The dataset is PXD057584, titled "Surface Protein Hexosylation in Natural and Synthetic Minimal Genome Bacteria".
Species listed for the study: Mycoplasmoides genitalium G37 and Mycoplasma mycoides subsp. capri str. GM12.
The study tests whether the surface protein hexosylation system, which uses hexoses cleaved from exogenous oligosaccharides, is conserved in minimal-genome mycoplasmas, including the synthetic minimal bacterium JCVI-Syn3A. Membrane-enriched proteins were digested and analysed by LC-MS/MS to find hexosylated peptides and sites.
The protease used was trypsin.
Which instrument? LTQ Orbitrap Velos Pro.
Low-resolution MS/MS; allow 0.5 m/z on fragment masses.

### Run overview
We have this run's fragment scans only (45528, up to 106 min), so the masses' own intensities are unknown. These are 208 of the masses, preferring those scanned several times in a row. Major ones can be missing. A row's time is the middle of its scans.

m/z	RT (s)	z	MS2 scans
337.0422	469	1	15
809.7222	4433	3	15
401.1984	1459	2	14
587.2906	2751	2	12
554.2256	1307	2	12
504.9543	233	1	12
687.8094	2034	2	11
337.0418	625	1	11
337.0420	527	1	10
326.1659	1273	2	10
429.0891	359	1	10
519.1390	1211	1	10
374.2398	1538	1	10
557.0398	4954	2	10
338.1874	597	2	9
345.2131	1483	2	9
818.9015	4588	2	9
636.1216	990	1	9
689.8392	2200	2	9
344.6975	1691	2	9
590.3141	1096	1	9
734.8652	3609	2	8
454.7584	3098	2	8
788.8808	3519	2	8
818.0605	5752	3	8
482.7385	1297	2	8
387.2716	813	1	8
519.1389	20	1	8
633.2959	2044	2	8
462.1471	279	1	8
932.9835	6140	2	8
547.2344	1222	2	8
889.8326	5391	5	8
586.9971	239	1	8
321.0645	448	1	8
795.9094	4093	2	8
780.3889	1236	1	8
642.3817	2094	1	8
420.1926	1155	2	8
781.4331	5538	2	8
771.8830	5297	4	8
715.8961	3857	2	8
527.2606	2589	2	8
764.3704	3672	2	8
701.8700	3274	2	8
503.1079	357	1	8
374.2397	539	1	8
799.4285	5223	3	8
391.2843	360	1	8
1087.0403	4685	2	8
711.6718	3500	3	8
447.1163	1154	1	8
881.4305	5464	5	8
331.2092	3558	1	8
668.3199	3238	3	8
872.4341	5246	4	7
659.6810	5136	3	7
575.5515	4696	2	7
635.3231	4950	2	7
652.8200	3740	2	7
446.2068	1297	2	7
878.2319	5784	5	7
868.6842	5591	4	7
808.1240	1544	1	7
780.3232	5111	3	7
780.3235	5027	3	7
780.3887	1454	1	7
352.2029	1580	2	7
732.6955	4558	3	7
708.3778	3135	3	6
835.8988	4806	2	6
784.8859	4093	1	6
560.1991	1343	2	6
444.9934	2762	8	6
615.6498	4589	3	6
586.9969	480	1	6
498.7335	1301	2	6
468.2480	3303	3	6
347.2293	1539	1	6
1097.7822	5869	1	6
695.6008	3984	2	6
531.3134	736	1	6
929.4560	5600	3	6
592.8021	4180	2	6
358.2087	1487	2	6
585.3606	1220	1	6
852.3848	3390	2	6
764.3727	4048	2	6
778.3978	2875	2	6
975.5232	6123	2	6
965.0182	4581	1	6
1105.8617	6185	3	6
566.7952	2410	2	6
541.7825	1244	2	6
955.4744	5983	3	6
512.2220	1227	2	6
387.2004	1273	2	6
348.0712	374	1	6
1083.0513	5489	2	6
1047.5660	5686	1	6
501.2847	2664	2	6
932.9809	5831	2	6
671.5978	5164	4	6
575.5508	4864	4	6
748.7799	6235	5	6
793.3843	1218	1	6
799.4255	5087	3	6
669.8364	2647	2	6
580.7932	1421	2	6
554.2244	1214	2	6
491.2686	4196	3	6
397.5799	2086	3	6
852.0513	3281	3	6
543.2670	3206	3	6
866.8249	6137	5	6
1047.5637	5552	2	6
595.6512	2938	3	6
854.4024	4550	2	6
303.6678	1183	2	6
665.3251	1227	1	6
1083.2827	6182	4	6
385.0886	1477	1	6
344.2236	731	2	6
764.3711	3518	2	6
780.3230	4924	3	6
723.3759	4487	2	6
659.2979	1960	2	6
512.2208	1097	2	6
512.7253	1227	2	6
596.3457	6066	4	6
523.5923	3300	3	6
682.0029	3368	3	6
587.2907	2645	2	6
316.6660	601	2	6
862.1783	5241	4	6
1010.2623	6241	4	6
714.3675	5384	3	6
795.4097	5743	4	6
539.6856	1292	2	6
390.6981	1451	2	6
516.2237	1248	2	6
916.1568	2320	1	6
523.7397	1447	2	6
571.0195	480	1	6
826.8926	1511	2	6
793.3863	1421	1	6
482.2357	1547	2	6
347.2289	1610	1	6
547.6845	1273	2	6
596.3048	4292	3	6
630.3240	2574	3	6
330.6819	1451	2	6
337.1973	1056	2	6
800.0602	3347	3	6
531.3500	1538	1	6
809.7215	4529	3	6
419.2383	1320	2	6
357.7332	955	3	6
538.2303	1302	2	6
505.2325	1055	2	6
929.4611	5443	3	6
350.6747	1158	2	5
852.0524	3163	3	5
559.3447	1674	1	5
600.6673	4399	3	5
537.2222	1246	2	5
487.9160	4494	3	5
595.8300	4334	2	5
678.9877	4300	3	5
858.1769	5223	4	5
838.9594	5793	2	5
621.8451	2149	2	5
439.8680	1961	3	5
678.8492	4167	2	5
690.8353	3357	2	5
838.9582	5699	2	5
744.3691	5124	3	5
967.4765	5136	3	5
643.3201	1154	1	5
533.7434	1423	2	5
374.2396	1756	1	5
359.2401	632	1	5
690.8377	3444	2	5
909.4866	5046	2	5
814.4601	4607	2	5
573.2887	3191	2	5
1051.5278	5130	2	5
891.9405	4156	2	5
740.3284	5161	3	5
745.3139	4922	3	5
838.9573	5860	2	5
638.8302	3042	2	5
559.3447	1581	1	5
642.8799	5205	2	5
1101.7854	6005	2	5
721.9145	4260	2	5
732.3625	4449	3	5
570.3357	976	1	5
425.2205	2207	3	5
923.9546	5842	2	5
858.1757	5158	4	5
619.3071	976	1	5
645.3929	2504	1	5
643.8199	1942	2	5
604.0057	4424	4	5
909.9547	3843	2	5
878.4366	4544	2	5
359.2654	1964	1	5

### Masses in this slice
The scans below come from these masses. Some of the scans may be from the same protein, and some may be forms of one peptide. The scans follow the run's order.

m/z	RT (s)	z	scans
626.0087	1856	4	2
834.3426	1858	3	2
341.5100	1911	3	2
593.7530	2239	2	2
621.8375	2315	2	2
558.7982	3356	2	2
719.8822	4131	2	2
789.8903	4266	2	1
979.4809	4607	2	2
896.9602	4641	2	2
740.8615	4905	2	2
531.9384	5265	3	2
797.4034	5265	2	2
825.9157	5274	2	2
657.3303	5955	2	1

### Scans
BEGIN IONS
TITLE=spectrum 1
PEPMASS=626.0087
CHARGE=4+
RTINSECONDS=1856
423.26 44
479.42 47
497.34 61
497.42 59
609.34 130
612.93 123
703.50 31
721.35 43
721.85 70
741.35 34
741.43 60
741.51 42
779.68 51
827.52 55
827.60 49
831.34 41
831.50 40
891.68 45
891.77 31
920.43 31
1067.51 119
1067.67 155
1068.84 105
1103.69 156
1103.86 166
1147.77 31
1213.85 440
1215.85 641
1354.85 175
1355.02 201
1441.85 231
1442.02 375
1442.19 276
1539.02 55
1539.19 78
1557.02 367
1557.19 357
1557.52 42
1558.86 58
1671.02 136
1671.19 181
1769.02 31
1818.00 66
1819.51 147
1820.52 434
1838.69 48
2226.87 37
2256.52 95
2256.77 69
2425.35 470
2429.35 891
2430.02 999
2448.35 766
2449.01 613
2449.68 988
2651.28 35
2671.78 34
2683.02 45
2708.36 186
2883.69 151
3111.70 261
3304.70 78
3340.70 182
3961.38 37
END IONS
Best hit: MNNENNNNDSLNENQDHYHGK
How sure: 0.60
Competing matches: none
Annotated peaks:
1355.02  y11
1442.02  y12
1557.02  y13
1671.19  y14
831.50  b7
1147.77  b10
1539.02  y13-H2O

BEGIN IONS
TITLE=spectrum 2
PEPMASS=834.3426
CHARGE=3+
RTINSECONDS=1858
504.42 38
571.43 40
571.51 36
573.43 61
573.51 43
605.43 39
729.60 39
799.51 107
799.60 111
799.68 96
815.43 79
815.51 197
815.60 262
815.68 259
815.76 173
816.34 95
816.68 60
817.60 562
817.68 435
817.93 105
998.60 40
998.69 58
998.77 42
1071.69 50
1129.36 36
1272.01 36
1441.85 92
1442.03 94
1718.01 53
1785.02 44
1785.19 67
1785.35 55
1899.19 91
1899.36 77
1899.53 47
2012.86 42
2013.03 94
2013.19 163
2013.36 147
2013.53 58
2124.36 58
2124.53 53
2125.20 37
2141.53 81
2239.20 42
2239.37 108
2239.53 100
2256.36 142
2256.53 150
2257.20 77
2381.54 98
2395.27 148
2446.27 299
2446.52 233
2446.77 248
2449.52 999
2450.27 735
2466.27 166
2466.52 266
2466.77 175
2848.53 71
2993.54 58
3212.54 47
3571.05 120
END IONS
Best hit: MNNENNNNDSLNENQDHYHGK
How sure: 0.90
Competing matches: none
Annotated peaks:
504.42  y4
1441.85  y12
2013.03  y17
1071.69  y18^2+
1129.36  b10-H2O

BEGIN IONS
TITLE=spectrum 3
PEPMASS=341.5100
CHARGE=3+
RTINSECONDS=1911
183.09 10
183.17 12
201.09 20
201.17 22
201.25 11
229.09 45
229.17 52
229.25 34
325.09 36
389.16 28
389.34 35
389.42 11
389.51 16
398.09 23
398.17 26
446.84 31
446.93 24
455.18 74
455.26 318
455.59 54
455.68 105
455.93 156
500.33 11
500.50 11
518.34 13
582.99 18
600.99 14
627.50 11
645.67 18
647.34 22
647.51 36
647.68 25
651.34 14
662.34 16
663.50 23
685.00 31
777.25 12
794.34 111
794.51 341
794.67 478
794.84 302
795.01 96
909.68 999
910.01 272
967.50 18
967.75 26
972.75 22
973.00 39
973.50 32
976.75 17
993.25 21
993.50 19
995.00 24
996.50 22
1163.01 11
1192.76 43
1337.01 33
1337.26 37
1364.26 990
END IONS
Best hit: IDFEENKK
How sure: 0.99
Competing matches: none
Annotated peaks:
389.34  y3
518.34  y4
647.51  y5
794.67  y6
398.17  y6^2+
909.68  y7
455.26  y7^2+
229.17  b2
201.17  a2

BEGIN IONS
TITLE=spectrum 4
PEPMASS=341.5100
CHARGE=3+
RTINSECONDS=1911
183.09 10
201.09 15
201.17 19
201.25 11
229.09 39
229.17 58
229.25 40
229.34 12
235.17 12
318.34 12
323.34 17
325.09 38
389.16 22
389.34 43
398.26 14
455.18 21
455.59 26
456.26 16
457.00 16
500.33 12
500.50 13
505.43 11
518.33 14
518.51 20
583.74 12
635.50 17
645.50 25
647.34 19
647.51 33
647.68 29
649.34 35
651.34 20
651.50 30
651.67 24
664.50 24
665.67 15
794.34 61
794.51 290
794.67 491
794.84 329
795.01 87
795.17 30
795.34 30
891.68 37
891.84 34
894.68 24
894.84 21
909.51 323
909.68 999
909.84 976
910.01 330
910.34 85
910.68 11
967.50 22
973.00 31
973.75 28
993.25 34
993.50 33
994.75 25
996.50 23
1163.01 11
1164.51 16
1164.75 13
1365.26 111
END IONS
The same precursor as scan 3 and at about the same time. Recurring here: that scan's b2, y3, y4, y5, y6, y7 and y7^2+.
Best hit: IDFEENKK
How sure: 0.90
Competing matches: none
Annotated peaks:
389.34  y3
518.51  y4
647.51  y5
794.67  y6
909.68  y7
455.59  y7^2+
229.17  b2

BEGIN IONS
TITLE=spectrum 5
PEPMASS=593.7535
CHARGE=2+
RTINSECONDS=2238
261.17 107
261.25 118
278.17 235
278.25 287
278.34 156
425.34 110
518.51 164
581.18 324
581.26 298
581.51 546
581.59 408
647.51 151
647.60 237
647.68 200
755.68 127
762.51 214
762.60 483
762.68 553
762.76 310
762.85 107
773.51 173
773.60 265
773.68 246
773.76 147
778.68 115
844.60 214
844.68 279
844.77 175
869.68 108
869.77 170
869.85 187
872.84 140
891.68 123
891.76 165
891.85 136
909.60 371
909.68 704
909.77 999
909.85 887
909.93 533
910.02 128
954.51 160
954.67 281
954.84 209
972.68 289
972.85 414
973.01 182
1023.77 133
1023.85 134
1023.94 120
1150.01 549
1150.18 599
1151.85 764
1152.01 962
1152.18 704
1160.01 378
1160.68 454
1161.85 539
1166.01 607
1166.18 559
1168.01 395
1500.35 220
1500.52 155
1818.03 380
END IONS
Best hit: YNFDEEQNK
How sure: 0.90
Competing matches: none
Annotated peaks:
518.51  y4
647.60  y5
762.68  y6
909.77  y7
1023.85  y8
278.25  b2
425.34  b3
891.76  y7-H2O
261.17  y2 or b2-NH3

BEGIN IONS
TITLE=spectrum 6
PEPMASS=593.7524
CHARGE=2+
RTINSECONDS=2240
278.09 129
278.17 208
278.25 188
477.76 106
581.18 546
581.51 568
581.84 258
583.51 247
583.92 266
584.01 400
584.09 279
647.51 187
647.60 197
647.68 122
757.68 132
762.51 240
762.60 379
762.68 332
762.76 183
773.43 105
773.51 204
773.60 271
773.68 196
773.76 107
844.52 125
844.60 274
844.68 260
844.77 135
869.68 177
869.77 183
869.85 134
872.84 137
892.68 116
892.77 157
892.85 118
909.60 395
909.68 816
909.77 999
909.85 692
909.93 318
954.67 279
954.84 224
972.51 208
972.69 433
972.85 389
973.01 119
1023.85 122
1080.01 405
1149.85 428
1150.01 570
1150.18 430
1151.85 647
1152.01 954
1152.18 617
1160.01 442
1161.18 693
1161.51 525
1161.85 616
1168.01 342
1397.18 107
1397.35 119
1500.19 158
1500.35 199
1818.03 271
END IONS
Same precursor as scan 5 and at about the same time. Recurring here: scan 5's b2, y5, y6, y7 and y8.
Best hit: YNFDEEQNK
How sure: 0.90
Competing matches: none
Annotated peaks:
647.60  y5
762.60  y6
909.77  y7
1023.85  y8
278.17  b2
892.68  y7-NH3

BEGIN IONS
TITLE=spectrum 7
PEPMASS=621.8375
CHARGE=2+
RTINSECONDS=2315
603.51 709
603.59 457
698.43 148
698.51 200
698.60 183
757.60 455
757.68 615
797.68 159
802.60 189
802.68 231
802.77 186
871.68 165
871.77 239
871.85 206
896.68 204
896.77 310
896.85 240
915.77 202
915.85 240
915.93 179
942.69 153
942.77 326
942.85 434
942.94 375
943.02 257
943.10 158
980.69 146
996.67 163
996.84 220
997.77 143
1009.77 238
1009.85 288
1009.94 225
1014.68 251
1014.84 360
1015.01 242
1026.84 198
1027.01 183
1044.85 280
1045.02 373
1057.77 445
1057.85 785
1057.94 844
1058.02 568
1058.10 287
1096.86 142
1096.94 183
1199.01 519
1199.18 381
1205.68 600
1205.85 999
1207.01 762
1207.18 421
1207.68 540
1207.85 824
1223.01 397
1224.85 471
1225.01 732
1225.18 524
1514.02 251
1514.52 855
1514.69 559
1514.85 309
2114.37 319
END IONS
Best hit: K[+57.0215]DANPDVVLSK
How sure: 0.25
Competing matches: [+57.0215]-KDANPDVVLSK (prob. 0.15)
Annotated peaks for the first candidate:
757.68  y7
871.77  y8
942.85  y9
1057.94  y10
698.51  b6
797.68  b7
896.77  b8
1009.85  b9
1096.94  b10

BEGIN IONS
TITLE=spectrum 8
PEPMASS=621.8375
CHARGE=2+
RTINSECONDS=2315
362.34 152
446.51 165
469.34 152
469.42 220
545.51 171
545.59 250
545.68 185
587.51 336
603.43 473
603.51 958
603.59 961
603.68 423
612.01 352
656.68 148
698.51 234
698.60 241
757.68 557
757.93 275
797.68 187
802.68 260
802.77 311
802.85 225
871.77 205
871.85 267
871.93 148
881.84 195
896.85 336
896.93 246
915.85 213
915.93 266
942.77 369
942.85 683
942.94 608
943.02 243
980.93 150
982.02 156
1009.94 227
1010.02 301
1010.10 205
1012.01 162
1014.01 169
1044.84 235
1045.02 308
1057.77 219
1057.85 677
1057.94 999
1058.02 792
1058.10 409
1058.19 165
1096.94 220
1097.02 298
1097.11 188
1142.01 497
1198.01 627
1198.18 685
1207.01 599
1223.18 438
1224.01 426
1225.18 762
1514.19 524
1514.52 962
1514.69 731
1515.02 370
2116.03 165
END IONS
Best hit: [+57.0215]-KDANPDVVLSK
How sure: 0.20
Competing matches: K[+57.0215]DANPDVVLSK (prob. 0.15); KD[+57.0215]ANPDVVLSK (prob. 0.05)
Annotated peaks for the first candidate:
446.51  y4
545.59  y5
757.68  y7
871.85  y8
942.85  y9
1057.94  y10
698.60  b6
797.68  b7
896.85  b8
1010.02  b9
1097.02  b10
469.42  b4-NH3

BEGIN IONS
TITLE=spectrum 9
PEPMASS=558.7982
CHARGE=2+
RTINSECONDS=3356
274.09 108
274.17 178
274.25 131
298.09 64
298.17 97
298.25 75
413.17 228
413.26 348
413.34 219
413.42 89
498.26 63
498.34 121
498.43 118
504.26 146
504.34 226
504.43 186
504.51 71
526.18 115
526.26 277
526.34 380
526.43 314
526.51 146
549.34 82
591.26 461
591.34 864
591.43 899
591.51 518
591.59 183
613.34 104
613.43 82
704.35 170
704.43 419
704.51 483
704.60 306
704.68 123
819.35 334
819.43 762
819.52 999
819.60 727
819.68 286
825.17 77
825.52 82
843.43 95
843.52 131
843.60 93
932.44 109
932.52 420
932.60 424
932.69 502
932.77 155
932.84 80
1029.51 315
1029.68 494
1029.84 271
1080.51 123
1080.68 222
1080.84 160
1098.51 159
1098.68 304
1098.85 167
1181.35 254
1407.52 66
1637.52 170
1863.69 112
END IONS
Best hit: SPIDISTEVR
How sure: 0.99
Competing matches: none
Annotated peaks:
274.17  y2
504.34  y4
591.43  y5
704.51  y6
819.52  y7
932.69  y8
1029.68  y9
298.17  b3
413.26  b4
526.34  b5
613.34  b6
843.52  b8
825.52  b8-H2O
498.34  a5

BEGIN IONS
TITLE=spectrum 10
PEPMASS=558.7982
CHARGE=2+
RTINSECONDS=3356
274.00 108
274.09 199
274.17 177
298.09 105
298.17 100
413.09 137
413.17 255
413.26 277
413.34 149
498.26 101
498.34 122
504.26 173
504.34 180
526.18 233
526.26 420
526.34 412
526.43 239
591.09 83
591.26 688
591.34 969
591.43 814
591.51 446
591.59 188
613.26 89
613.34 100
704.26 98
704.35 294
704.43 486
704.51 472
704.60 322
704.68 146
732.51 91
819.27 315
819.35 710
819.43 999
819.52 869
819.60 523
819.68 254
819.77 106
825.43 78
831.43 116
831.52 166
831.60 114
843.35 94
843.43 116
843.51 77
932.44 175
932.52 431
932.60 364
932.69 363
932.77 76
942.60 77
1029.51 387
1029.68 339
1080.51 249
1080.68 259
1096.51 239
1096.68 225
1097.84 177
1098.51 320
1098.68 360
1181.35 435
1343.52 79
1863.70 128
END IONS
Same precursor as scan 9 and at about the same time. Shared peaks include scan 9's b8, y2, y4, y5, y6, y7, y8 and y9.
Best hit: SPIDISTEVR
How sure: 0.99
Competing matches: none
Annotated peaks:
274.09  y2
504.34  y4
591.34  y5
704.43  y6
819.43  y7
932.52  y8
1029.51  y9
298.09  b3
413.26  b4
526.26  b5
613.34  b6
843.43  b8
942.60  b9
825.43  b8-H2O
498.34  a5

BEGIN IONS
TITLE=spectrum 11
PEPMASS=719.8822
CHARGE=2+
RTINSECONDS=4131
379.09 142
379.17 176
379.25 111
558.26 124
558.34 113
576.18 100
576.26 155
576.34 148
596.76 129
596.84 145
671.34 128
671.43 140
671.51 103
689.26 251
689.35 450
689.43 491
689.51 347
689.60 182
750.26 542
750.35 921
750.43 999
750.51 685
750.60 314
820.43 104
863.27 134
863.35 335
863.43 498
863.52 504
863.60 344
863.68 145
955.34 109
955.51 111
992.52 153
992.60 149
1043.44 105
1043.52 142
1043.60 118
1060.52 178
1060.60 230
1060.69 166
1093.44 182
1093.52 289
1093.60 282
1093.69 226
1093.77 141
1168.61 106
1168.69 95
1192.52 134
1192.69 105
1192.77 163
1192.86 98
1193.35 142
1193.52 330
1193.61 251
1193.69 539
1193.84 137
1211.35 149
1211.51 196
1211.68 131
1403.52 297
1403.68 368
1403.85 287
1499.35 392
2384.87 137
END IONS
Best hit: FVVTEIPYQTNK
How sure: 0.90
Competing matches: none
Annotated peaks:
750.43  y6
863.52  y7
992.52  y8
1093.52  y9
1192.77  y10
596.84  y10^2+
576.26  b5
689.43  b6
558.26  b5-H2O
671.43  b6-H2O
1060.60  b9-NH3

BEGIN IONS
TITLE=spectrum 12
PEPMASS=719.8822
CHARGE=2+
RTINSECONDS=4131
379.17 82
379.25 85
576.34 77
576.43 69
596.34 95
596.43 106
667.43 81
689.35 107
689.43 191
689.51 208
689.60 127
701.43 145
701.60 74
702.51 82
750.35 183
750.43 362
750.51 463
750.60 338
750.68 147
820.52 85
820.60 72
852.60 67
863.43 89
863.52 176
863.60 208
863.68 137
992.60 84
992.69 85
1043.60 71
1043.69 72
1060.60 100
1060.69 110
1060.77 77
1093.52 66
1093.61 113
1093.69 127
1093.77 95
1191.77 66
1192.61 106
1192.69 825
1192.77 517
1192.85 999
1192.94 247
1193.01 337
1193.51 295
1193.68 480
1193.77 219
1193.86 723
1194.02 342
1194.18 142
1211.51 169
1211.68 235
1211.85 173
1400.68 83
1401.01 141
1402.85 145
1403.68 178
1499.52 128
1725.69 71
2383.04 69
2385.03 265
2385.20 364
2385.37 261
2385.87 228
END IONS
Same precursor as scan 11 and at about the same time. Shared peaks include scan 11's b5, b6, y6, y7, y8, y9 and y10.
Best hit: FVVTEIPYQTNK
How sure: 0.90
Competing matches: none
Annotated peaks:
750.51  y6
863.60  y7
992.69  y8
1093.69  y9
1192.85  y10
576.34  b5
689.51  b6
1060.69  b9-NH3

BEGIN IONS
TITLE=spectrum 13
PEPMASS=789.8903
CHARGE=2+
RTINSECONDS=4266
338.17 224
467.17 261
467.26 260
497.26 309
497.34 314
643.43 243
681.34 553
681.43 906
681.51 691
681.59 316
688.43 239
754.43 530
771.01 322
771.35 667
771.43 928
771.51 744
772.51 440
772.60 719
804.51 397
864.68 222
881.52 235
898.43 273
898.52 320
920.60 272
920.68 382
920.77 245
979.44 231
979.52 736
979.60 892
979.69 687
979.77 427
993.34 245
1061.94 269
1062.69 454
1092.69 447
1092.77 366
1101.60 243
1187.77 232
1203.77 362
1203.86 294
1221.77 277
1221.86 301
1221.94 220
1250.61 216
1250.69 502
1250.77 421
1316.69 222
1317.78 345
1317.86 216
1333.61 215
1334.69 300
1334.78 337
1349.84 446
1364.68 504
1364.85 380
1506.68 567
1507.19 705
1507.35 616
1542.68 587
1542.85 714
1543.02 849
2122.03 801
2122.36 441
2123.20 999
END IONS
Best hit: DNQEINAITLEYR
How sure: 0.85
Competing matches: none
Annotated peaks:
338.17  y2
467.17  y3
681.43  y5
979.60  y8
1092.69  y9
1221.86  y10
1349.84  y11
898.52  b8
1203.86  y10-H2O
881.52  b8-NH3

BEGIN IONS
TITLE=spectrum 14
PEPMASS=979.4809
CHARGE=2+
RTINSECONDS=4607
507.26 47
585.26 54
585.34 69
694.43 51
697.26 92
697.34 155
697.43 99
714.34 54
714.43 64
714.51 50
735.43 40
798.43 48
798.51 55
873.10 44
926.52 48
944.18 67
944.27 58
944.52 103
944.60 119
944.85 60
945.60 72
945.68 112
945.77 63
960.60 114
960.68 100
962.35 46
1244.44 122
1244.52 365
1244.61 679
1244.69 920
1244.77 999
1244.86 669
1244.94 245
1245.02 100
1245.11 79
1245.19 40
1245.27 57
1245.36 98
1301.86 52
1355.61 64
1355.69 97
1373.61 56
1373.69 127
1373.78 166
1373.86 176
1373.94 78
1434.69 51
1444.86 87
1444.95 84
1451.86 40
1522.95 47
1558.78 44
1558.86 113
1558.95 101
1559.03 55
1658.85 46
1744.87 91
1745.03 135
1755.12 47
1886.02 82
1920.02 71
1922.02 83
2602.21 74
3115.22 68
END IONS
Best hit: [+57.0215]-GVSVNAEPSDPIDIATMGK
How sure: 0.65
Competing matches: none
Annotated peaks:
507.26  y5
735.43  y7
1244.77  y12
1373.86  y13
1444.86  y14
1558.86  y15
1745.03  y17
873.10  y17^2+
585.34  b6
714.43  b7
1451.86  b14
1522.95  b15
1755.12  b17
1355.69  y13-H2O
697.34  b7-NH3
1434.69  b14-NH3

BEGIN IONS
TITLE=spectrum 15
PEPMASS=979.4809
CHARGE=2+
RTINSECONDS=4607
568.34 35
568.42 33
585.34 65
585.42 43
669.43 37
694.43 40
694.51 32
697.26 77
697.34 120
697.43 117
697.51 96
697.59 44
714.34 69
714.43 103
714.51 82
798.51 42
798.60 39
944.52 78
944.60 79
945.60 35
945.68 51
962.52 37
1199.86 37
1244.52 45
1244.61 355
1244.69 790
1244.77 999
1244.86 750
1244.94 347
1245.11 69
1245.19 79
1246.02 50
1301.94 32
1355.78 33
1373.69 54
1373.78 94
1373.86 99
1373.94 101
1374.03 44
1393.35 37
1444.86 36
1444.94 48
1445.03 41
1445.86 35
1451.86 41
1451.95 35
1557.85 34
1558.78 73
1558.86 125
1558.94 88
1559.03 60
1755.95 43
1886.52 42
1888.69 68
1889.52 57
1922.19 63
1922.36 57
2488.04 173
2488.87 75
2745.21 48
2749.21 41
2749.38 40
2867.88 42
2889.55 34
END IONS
Best hit: [+57.0215]-GVSVNAEPSDPIDIATMGK
How sure: 0.35
Competing matches: none
Annotated peaks:
1244.77  y12
1373.94  y13
1444.94  y14
1558.86  y15
585.34  b6
714.43  b7
1451.86  b14
1355.78  y13-H2O
568.34  b6-NH3
697.34  b7-NH3

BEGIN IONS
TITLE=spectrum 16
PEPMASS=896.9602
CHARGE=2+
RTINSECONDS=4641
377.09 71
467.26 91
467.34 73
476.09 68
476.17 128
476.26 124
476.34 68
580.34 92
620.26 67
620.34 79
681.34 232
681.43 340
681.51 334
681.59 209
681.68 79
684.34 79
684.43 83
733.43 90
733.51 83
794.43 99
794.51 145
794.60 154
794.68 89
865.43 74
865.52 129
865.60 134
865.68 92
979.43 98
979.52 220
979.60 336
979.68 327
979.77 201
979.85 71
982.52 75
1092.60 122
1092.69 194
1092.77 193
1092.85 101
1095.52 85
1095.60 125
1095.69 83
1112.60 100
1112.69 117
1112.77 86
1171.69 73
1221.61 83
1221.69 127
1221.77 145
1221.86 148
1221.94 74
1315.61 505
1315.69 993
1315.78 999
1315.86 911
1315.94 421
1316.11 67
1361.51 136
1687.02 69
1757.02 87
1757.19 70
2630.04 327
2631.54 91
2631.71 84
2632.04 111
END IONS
Against scan 13, the neutral mass is about 214.14 Da heavier. Shared peaks include that scan's y3, y5, y8, y9 and y10. Shifted by that mass: scan 13's b8 to 1112.69 (b10 here).
Best hit: LTDNQEINAITLEYR
How sure: 0.90
Competing matches: none
Annotated peaks:
467.26  y3
580.34  y4
681.43  y5
794.60  y6
865.60  y7
979.60  y8
1092.69  y9
1221.86  y10
1112.69  b10
684.43  b6-NH3
982.52  b9-NH3
1095.60  b10-NH3

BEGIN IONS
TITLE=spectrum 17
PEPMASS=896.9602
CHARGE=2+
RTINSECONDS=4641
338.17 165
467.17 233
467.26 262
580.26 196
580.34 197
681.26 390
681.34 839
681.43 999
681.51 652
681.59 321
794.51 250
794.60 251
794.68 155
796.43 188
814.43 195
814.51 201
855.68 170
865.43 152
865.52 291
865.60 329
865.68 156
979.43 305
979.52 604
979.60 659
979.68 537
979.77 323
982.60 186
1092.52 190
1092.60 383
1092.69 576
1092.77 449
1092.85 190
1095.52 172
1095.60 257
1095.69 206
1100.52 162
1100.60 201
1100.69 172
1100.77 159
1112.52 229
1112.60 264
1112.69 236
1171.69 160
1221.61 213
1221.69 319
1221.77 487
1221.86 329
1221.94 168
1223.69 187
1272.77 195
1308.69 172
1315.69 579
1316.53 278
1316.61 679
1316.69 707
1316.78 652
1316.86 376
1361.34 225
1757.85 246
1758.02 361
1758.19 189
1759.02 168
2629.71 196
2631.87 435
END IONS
The same precursor as scan 16 and at about the same time. The peaks in common include that scan's y3, y4, y5, y6, y7, y8, y9 and y10.
Best hit: LTDNQEINAITLEYR
How sure: 0.99
Competing matches: none
Annotated peaks:
338.17  y2
467.26  y3
580.34  y4
681.43  y5
794.60  y6
865.60  y7
979.60  y8
1092.69  y9
1221.77  y10
814.51  b7
1112.60  b10
796.43  b7-H2O
982.60  b9-NH3
1095.60  b10-NH3
1308.69  b12-H2O

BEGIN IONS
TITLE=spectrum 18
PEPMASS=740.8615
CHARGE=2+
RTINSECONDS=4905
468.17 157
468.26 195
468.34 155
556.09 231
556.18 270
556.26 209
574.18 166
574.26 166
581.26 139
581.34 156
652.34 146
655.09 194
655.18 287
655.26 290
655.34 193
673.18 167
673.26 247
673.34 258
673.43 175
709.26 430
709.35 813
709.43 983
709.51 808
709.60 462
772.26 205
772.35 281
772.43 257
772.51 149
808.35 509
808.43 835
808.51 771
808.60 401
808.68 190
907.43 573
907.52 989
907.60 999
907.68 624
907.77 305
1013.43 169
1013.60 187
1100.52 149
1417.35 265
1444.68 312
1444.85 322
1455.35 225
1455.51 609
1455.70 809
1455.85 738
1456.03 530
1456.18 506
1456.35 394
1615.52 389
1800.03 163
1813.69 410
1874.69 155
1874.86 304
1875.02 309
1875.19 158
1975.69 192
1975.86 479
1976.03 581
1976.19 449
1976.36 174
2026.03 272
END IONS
Best hit: EDDDVVVGAISSFK
How sure: 0.99
Competing matches: none
Annotated peaks:
468.26  y4
581.34  y5
652.34  y6
709.43  y7
808.43  y8
907.60  y9
574.18  b5
673.34  b6
772.35  b7
1013.60  b10
1100.52  b11
556.18  b5-H2O
655.26  b6-H2O

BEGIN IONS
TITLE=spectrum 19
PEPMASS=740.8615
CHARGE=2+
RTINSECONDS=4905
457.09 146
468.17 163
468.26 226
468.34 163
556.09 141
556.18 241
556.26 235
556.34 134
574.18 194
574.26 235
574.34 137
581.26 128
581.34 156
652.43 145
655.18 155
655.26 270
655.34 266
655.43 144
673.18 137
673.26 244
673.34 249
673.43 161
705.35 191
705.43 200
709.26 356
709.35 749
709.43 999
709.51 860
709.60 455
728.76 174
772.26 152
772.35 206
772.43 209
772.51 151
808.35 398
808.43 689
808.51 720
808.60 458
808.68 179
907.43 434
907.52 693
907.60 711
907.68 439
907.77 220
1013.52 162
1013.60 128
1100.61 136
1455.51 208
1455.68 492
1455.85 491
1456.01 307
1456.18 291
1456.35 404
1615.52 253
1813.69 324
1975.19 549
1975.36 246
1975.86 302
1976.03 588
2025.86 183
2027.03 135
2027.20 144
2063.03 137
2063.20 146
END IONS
Same precursor as scan 18 and at about the same time. The peaks in common include scan 18's b10, b11, y4, y5, y6, y7, y8 and y9.
Best hit: EDDDVVVGAISSFK
How sure: 0.99
Competing matches: none
Annotated peaks:
468.26  y4
581.34  y5
652.43  y6
709.43  y7
808.51  y8
907.60  y9
574.26  b5
673.34  b6
772.43  b7
1013.52  b10
1100.61  b11
457.09  b4-H2O
556.18  b5-H2O
655.26  b6-H2O

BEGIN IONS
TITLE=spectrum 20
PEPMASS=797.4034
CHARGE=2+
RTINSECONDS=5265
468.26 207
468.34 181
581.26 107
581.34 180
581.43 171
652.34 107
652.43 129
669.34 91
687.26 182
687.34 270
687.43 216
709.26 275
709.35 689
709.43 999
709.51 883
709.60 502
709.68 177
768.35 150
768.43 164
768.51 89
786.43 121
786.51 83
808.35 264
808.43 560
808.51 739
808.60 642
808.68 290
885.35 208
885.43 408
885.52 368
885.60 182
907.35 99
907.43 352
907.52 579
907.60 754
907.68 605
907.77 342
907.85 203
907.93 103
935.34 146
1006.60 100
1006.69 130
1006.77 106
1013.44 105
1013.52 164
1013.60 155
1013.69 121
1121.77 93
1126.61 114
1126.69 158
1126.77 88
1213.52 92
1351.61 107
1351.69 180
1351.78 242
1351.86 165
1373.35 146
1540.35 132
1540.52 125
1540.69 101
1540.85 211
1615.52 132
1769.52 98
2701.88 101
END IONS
Against scan 18, the neutral mass is about 113.08 Da heavier. Recurring here: scan 18's y4, y5, y6, y7, y8 and y9. Moved by the same mass: scan 18's b5 to 687.34 (b6 here), b6 to 786.43 (b7 here), b7 to 885.43 (b8 here), b10 to 1126.69 (b11 here), b11 to 1213.52 (b12 here).
Best hit: LEDDDVVVGAISSFK
How sure: 0.99
Competing matches: none
Annotated peaks:
468.26  y4
581.34  y5
652.43  y6
709.43  y7
808.51  y8
907.60  y9
1006.69  y10
1121.77  y11
1351.78  y13
687.34  b6
786.43  b7
885.43  b8
1013.52  b10
1126.69  b11
1213.52  b12
669.34  b6-H2O
768.43  b7-H2O

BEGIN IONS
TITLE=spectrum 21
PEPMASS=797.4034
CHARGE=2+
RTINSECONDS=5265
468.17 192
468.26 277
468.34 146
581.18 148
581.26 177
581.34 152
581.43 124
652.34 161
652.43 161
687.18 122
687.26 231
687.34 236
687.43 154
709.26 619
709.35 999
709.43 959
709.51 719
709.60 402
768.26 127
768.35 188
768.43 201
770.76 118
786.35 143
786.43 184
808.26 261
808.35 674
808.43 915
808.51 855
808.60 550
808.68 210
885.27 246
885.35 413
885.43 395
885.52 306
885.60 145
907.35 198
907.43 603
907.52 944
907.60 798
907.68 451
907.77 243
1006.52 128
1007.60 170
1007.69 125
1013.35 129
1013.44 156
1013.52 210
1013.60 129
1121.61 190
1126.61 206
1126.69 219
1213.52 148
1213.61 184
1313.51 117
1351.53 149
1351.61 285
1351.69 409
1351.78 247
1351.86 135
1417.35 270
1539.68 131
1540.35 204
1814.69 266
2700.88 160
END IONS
Same precursor as scan 20 and at about the same time. Recurring here: scan 20's y5, y6, y7, y8, y9, y10, y11 and y13.
Best hit: LEDDDVVVGAISSFK
How sure: 0.99
Competing matches: none
Annotated peaks:
468.26  y4
581.26  y5
652.43  y6
709.35  y7
808.43  y8
907.52  y9
1006.52  y10
1121.61  y11
1351.69  y13
687.34  b6
786.43  b7
885.35  b8
1013.52  b10
1126.69  b11
1213.61  b12
768.43  b7-H2O

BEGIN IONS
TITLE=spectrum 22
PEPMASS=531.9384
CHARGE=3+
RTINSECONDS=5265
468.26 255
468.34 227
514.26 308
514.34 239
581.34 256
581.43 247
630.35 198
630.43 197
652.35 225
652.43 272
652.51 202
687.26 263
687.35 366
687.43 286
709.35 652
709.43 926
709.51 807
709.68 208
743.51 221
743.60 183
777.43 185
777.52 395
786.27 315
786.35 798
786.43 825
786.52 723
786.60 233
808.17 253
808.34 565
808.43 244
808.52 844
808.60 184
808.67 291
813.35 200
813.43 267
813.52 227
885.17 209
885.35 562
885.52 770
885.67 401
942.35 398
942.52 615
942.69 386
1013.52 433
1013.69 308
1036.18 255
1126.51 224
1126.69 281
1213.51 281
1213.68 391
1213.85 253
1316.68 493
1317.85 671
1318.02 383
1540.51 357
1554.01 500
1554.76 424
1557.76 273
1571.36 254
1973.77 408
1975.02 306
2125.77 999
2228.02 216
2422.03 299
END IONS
The same neutral mass as scan 20, in a different charge state and at about the same time. Recurring here: that scan's b10, b11, b12, y4, y5, y6, y7 and y8.
Best hit: LEDDDVVVGAISSFK
How sure: 0.90
Competing matches: none
Annotated peaks:
468.26  y4
581.34  y5
652.43  y6
709.43  y7
808.52  y8
687.35  b6
786.43  b7
885.52  b8
942.52  b9
1013.52  b10
1126.69  b11
1213.68  b12

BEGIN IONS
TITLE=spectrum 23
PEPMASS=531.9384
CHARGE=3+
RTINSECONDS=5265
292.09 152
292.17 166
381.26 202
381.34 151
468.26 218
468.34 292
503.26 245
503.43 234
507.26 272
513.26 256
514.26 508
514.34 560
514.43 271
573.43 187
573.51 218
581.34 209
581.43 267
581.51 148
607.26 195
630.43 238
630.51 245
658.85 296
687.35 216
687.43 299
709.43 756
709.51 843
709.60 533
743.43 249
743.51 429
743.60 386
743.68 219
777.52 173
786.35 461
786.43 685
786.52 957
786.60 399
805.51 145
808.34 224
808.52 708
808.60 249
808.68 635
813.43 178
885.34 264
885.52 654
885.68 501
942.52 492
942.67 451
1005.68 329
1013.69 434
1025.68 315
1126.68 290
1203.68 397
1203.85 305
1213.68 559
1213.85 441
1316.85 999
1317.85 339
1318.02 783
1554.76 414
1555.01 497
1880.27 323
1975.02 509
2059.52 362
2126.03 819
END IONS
The same precursor as scan 22 and at about the same time. Shared peaks include that scan's b9, b10, b11, b12, y4, y5, y7 and y8.
Best hit: LEDDDVVVGAISSFK
How sure: 0.99
Competing matches: none
Annotated peaks:
381.26  y3
468.34  y4
581.43  y5
709.51  y7
808.52  y8
687.43  b6
786.52  b7
885.52  b8
942.52  b9
1013.69  b10
507.26  b10^2+
1126.68  b11
1213.68  b12
607.26  b12^2+

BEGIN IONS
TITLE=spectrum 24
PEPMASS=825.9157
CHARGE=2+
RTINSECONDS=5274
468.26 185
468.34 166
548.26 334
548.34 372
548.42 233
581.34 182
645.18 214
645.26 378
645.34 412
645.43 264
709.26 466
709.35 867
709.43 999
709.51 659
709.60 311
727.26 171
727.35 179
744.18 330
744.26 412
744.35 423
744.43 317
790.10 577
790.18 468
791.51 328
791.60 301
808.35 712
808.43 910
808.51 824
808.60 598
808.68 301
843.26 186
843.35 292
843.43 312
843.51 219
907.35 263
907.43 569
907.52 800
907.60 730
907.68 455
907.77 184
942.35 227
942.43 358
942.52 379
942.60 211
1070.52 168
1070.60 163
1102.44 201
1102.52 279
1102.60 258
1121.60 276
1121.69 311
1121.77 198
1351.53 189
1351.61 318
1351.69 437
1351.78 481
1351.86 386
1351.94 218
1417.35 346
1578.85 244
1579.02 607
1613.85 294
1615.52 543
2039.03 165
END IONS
Best hit: [+57.0215]-LEDDDVVVGAISSFK
How sure: 0.50
Competing matches: LE[+57.0215]DDDVVVGAISSFK (prob. 0.15)
Annotated peaks for the first candidate:
468.26  y4
581.34  y5
709.43  y7
808.43  y8
907.52  y9
1121.69  y11
1351.78  y13
645.34  b5
744.35  b6
843.43  b7
942.52  b8
1070.52  b10
727.35  b6-NH3

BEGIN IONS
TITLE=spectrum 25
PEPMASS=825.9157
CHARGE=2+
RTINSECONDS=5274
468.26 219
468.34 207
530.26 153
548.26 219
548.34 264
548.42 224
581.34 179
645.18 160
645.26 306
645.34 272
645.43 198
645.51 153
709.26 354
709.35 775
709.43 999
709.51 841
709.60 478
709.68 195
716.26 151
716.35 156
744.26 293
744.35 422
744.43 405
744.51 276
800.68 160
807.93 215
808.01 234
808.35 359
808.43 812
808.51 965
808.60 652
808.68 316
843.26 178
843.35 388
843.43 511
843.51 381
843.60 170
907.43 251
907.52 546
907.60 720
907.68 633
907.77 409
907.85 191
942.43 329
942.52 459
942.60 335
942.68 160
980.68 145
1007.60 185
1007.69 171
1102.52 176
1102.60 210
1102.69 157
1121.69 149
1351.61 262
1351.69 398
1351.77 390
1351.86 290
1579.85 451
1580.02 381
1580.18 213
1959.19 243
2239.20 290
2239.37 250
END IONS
Compared with scan 22, this peptide measures about 57.02 Da heavier. Recurring here: scan 22's y4, y5, y7 and y8. Moved by the same mass: that scan's b6 to 744.35, b7 to 843.43, b8 to 942.52.
Best hit: [+57.0215]-LEDDDVVVGAISSFK
How sure: 0.60
Competing matches: LE[+57.0215]DDDVVVGAISSFK (prob. 0.10)
Annotated peaks for the first candidate:
468.26  y4
581.34  y5
709.43  y7
808.51  y8
907.60  y9
1121.69  y11
1351.69  y13
530.26  b4
645.26  b5
744.35  b6
843.43  b7
942.52  b8
716.35  a6

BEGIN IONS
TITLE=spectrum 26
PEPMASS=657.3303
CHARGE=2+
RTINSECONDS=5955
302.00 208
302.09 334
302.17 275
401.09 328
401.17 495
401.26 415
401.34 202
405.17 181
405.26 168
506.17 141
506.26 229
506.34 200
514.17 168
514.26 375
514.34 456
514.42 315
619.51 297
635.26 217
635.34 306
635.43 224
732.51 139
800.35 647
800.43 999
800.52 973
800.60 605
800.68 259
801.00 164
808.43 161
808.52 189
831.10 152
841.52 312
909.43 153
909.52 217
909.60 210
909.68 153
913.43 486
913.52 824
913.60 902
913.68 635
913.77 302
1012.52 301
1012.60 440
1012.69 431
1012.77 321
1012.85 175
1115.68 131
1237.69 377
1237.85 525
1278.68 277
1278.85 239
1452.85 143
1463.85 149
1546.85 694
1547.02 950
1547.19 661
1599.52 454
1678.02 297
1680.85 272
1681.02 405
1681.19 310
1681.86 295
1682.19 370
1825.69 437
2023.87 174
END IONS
Best hit: DWVLFFTNSGK
How sure: 0.99
Competing matches: none
Annotated peaks:
405.17  y4
506.26  y5
800.43  y7
913.60  y8
1012.60  y9
302.09  b2
401.17  b3
514.34  b4
808.52  b6
909.52  b7
635.43  y6-H2O

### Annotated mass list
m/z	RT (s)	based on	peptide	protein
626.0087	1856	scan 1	MNNENNNNDSLNENQDHYHGK (uncertain)	gyrA, if the peptide is right
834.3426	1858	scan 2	MNNENNNNDSLNENQDHYHGK	gyrA
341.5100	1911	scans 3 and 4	IDFEENKK	gyrA
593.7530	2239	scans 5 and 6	YNFDEEQNK	gyrA
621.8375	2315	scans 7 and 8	K[+57.0215]DANPDVVLSK (only a guess)	gyrA, if the peptide is right
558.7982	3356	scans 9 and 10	SPIDISTEVR	gyrA
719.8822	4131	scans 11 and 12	FVVTEIPYQTNK	gyrA
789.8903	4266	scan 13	DNQEINAITLEYR	gyrA
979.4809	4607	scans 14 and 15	[+57.0215]-GVSVNAEPSDPIDIATMGK (uncertain)	gyrA, if the peptide is right
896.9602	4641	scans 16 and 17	LTDNQEINAITLEYR	gyrA
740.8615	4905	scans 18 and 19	EDDDVVVGAISSFK	gyrA
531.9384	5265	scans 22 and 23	LEDDDVVVGAISSFK	gyrA
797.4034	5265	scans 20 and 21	LEDDDVVVGAISSFK	gyrA
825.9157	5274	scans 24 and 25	[+57.0215]-LEDDDVVVGAISSFK (uncertain)	gyrA, if the peptide is right
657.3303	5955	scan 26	DWVLFFTNSGK	gyrA

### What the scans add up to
- Scans 2, 3, 4, 5, 6, 9, 10, 11, 12, 13, 16, 17, 18, 19, 20, 21, 22, 23 and 26: 10 peptides of DNA topoisomerase (ATP-hydrolyzing) (gyrA, Q6MUM1, Mycoplasma mycoides). These scans cover residues 1-21, 23-32, 261-268, 272-283, 427-435, 567-577, 707-721 and 808-822 of its 834 residues. Scans 1, 7, 8, 14, 15, 24 and 25 may belong here too.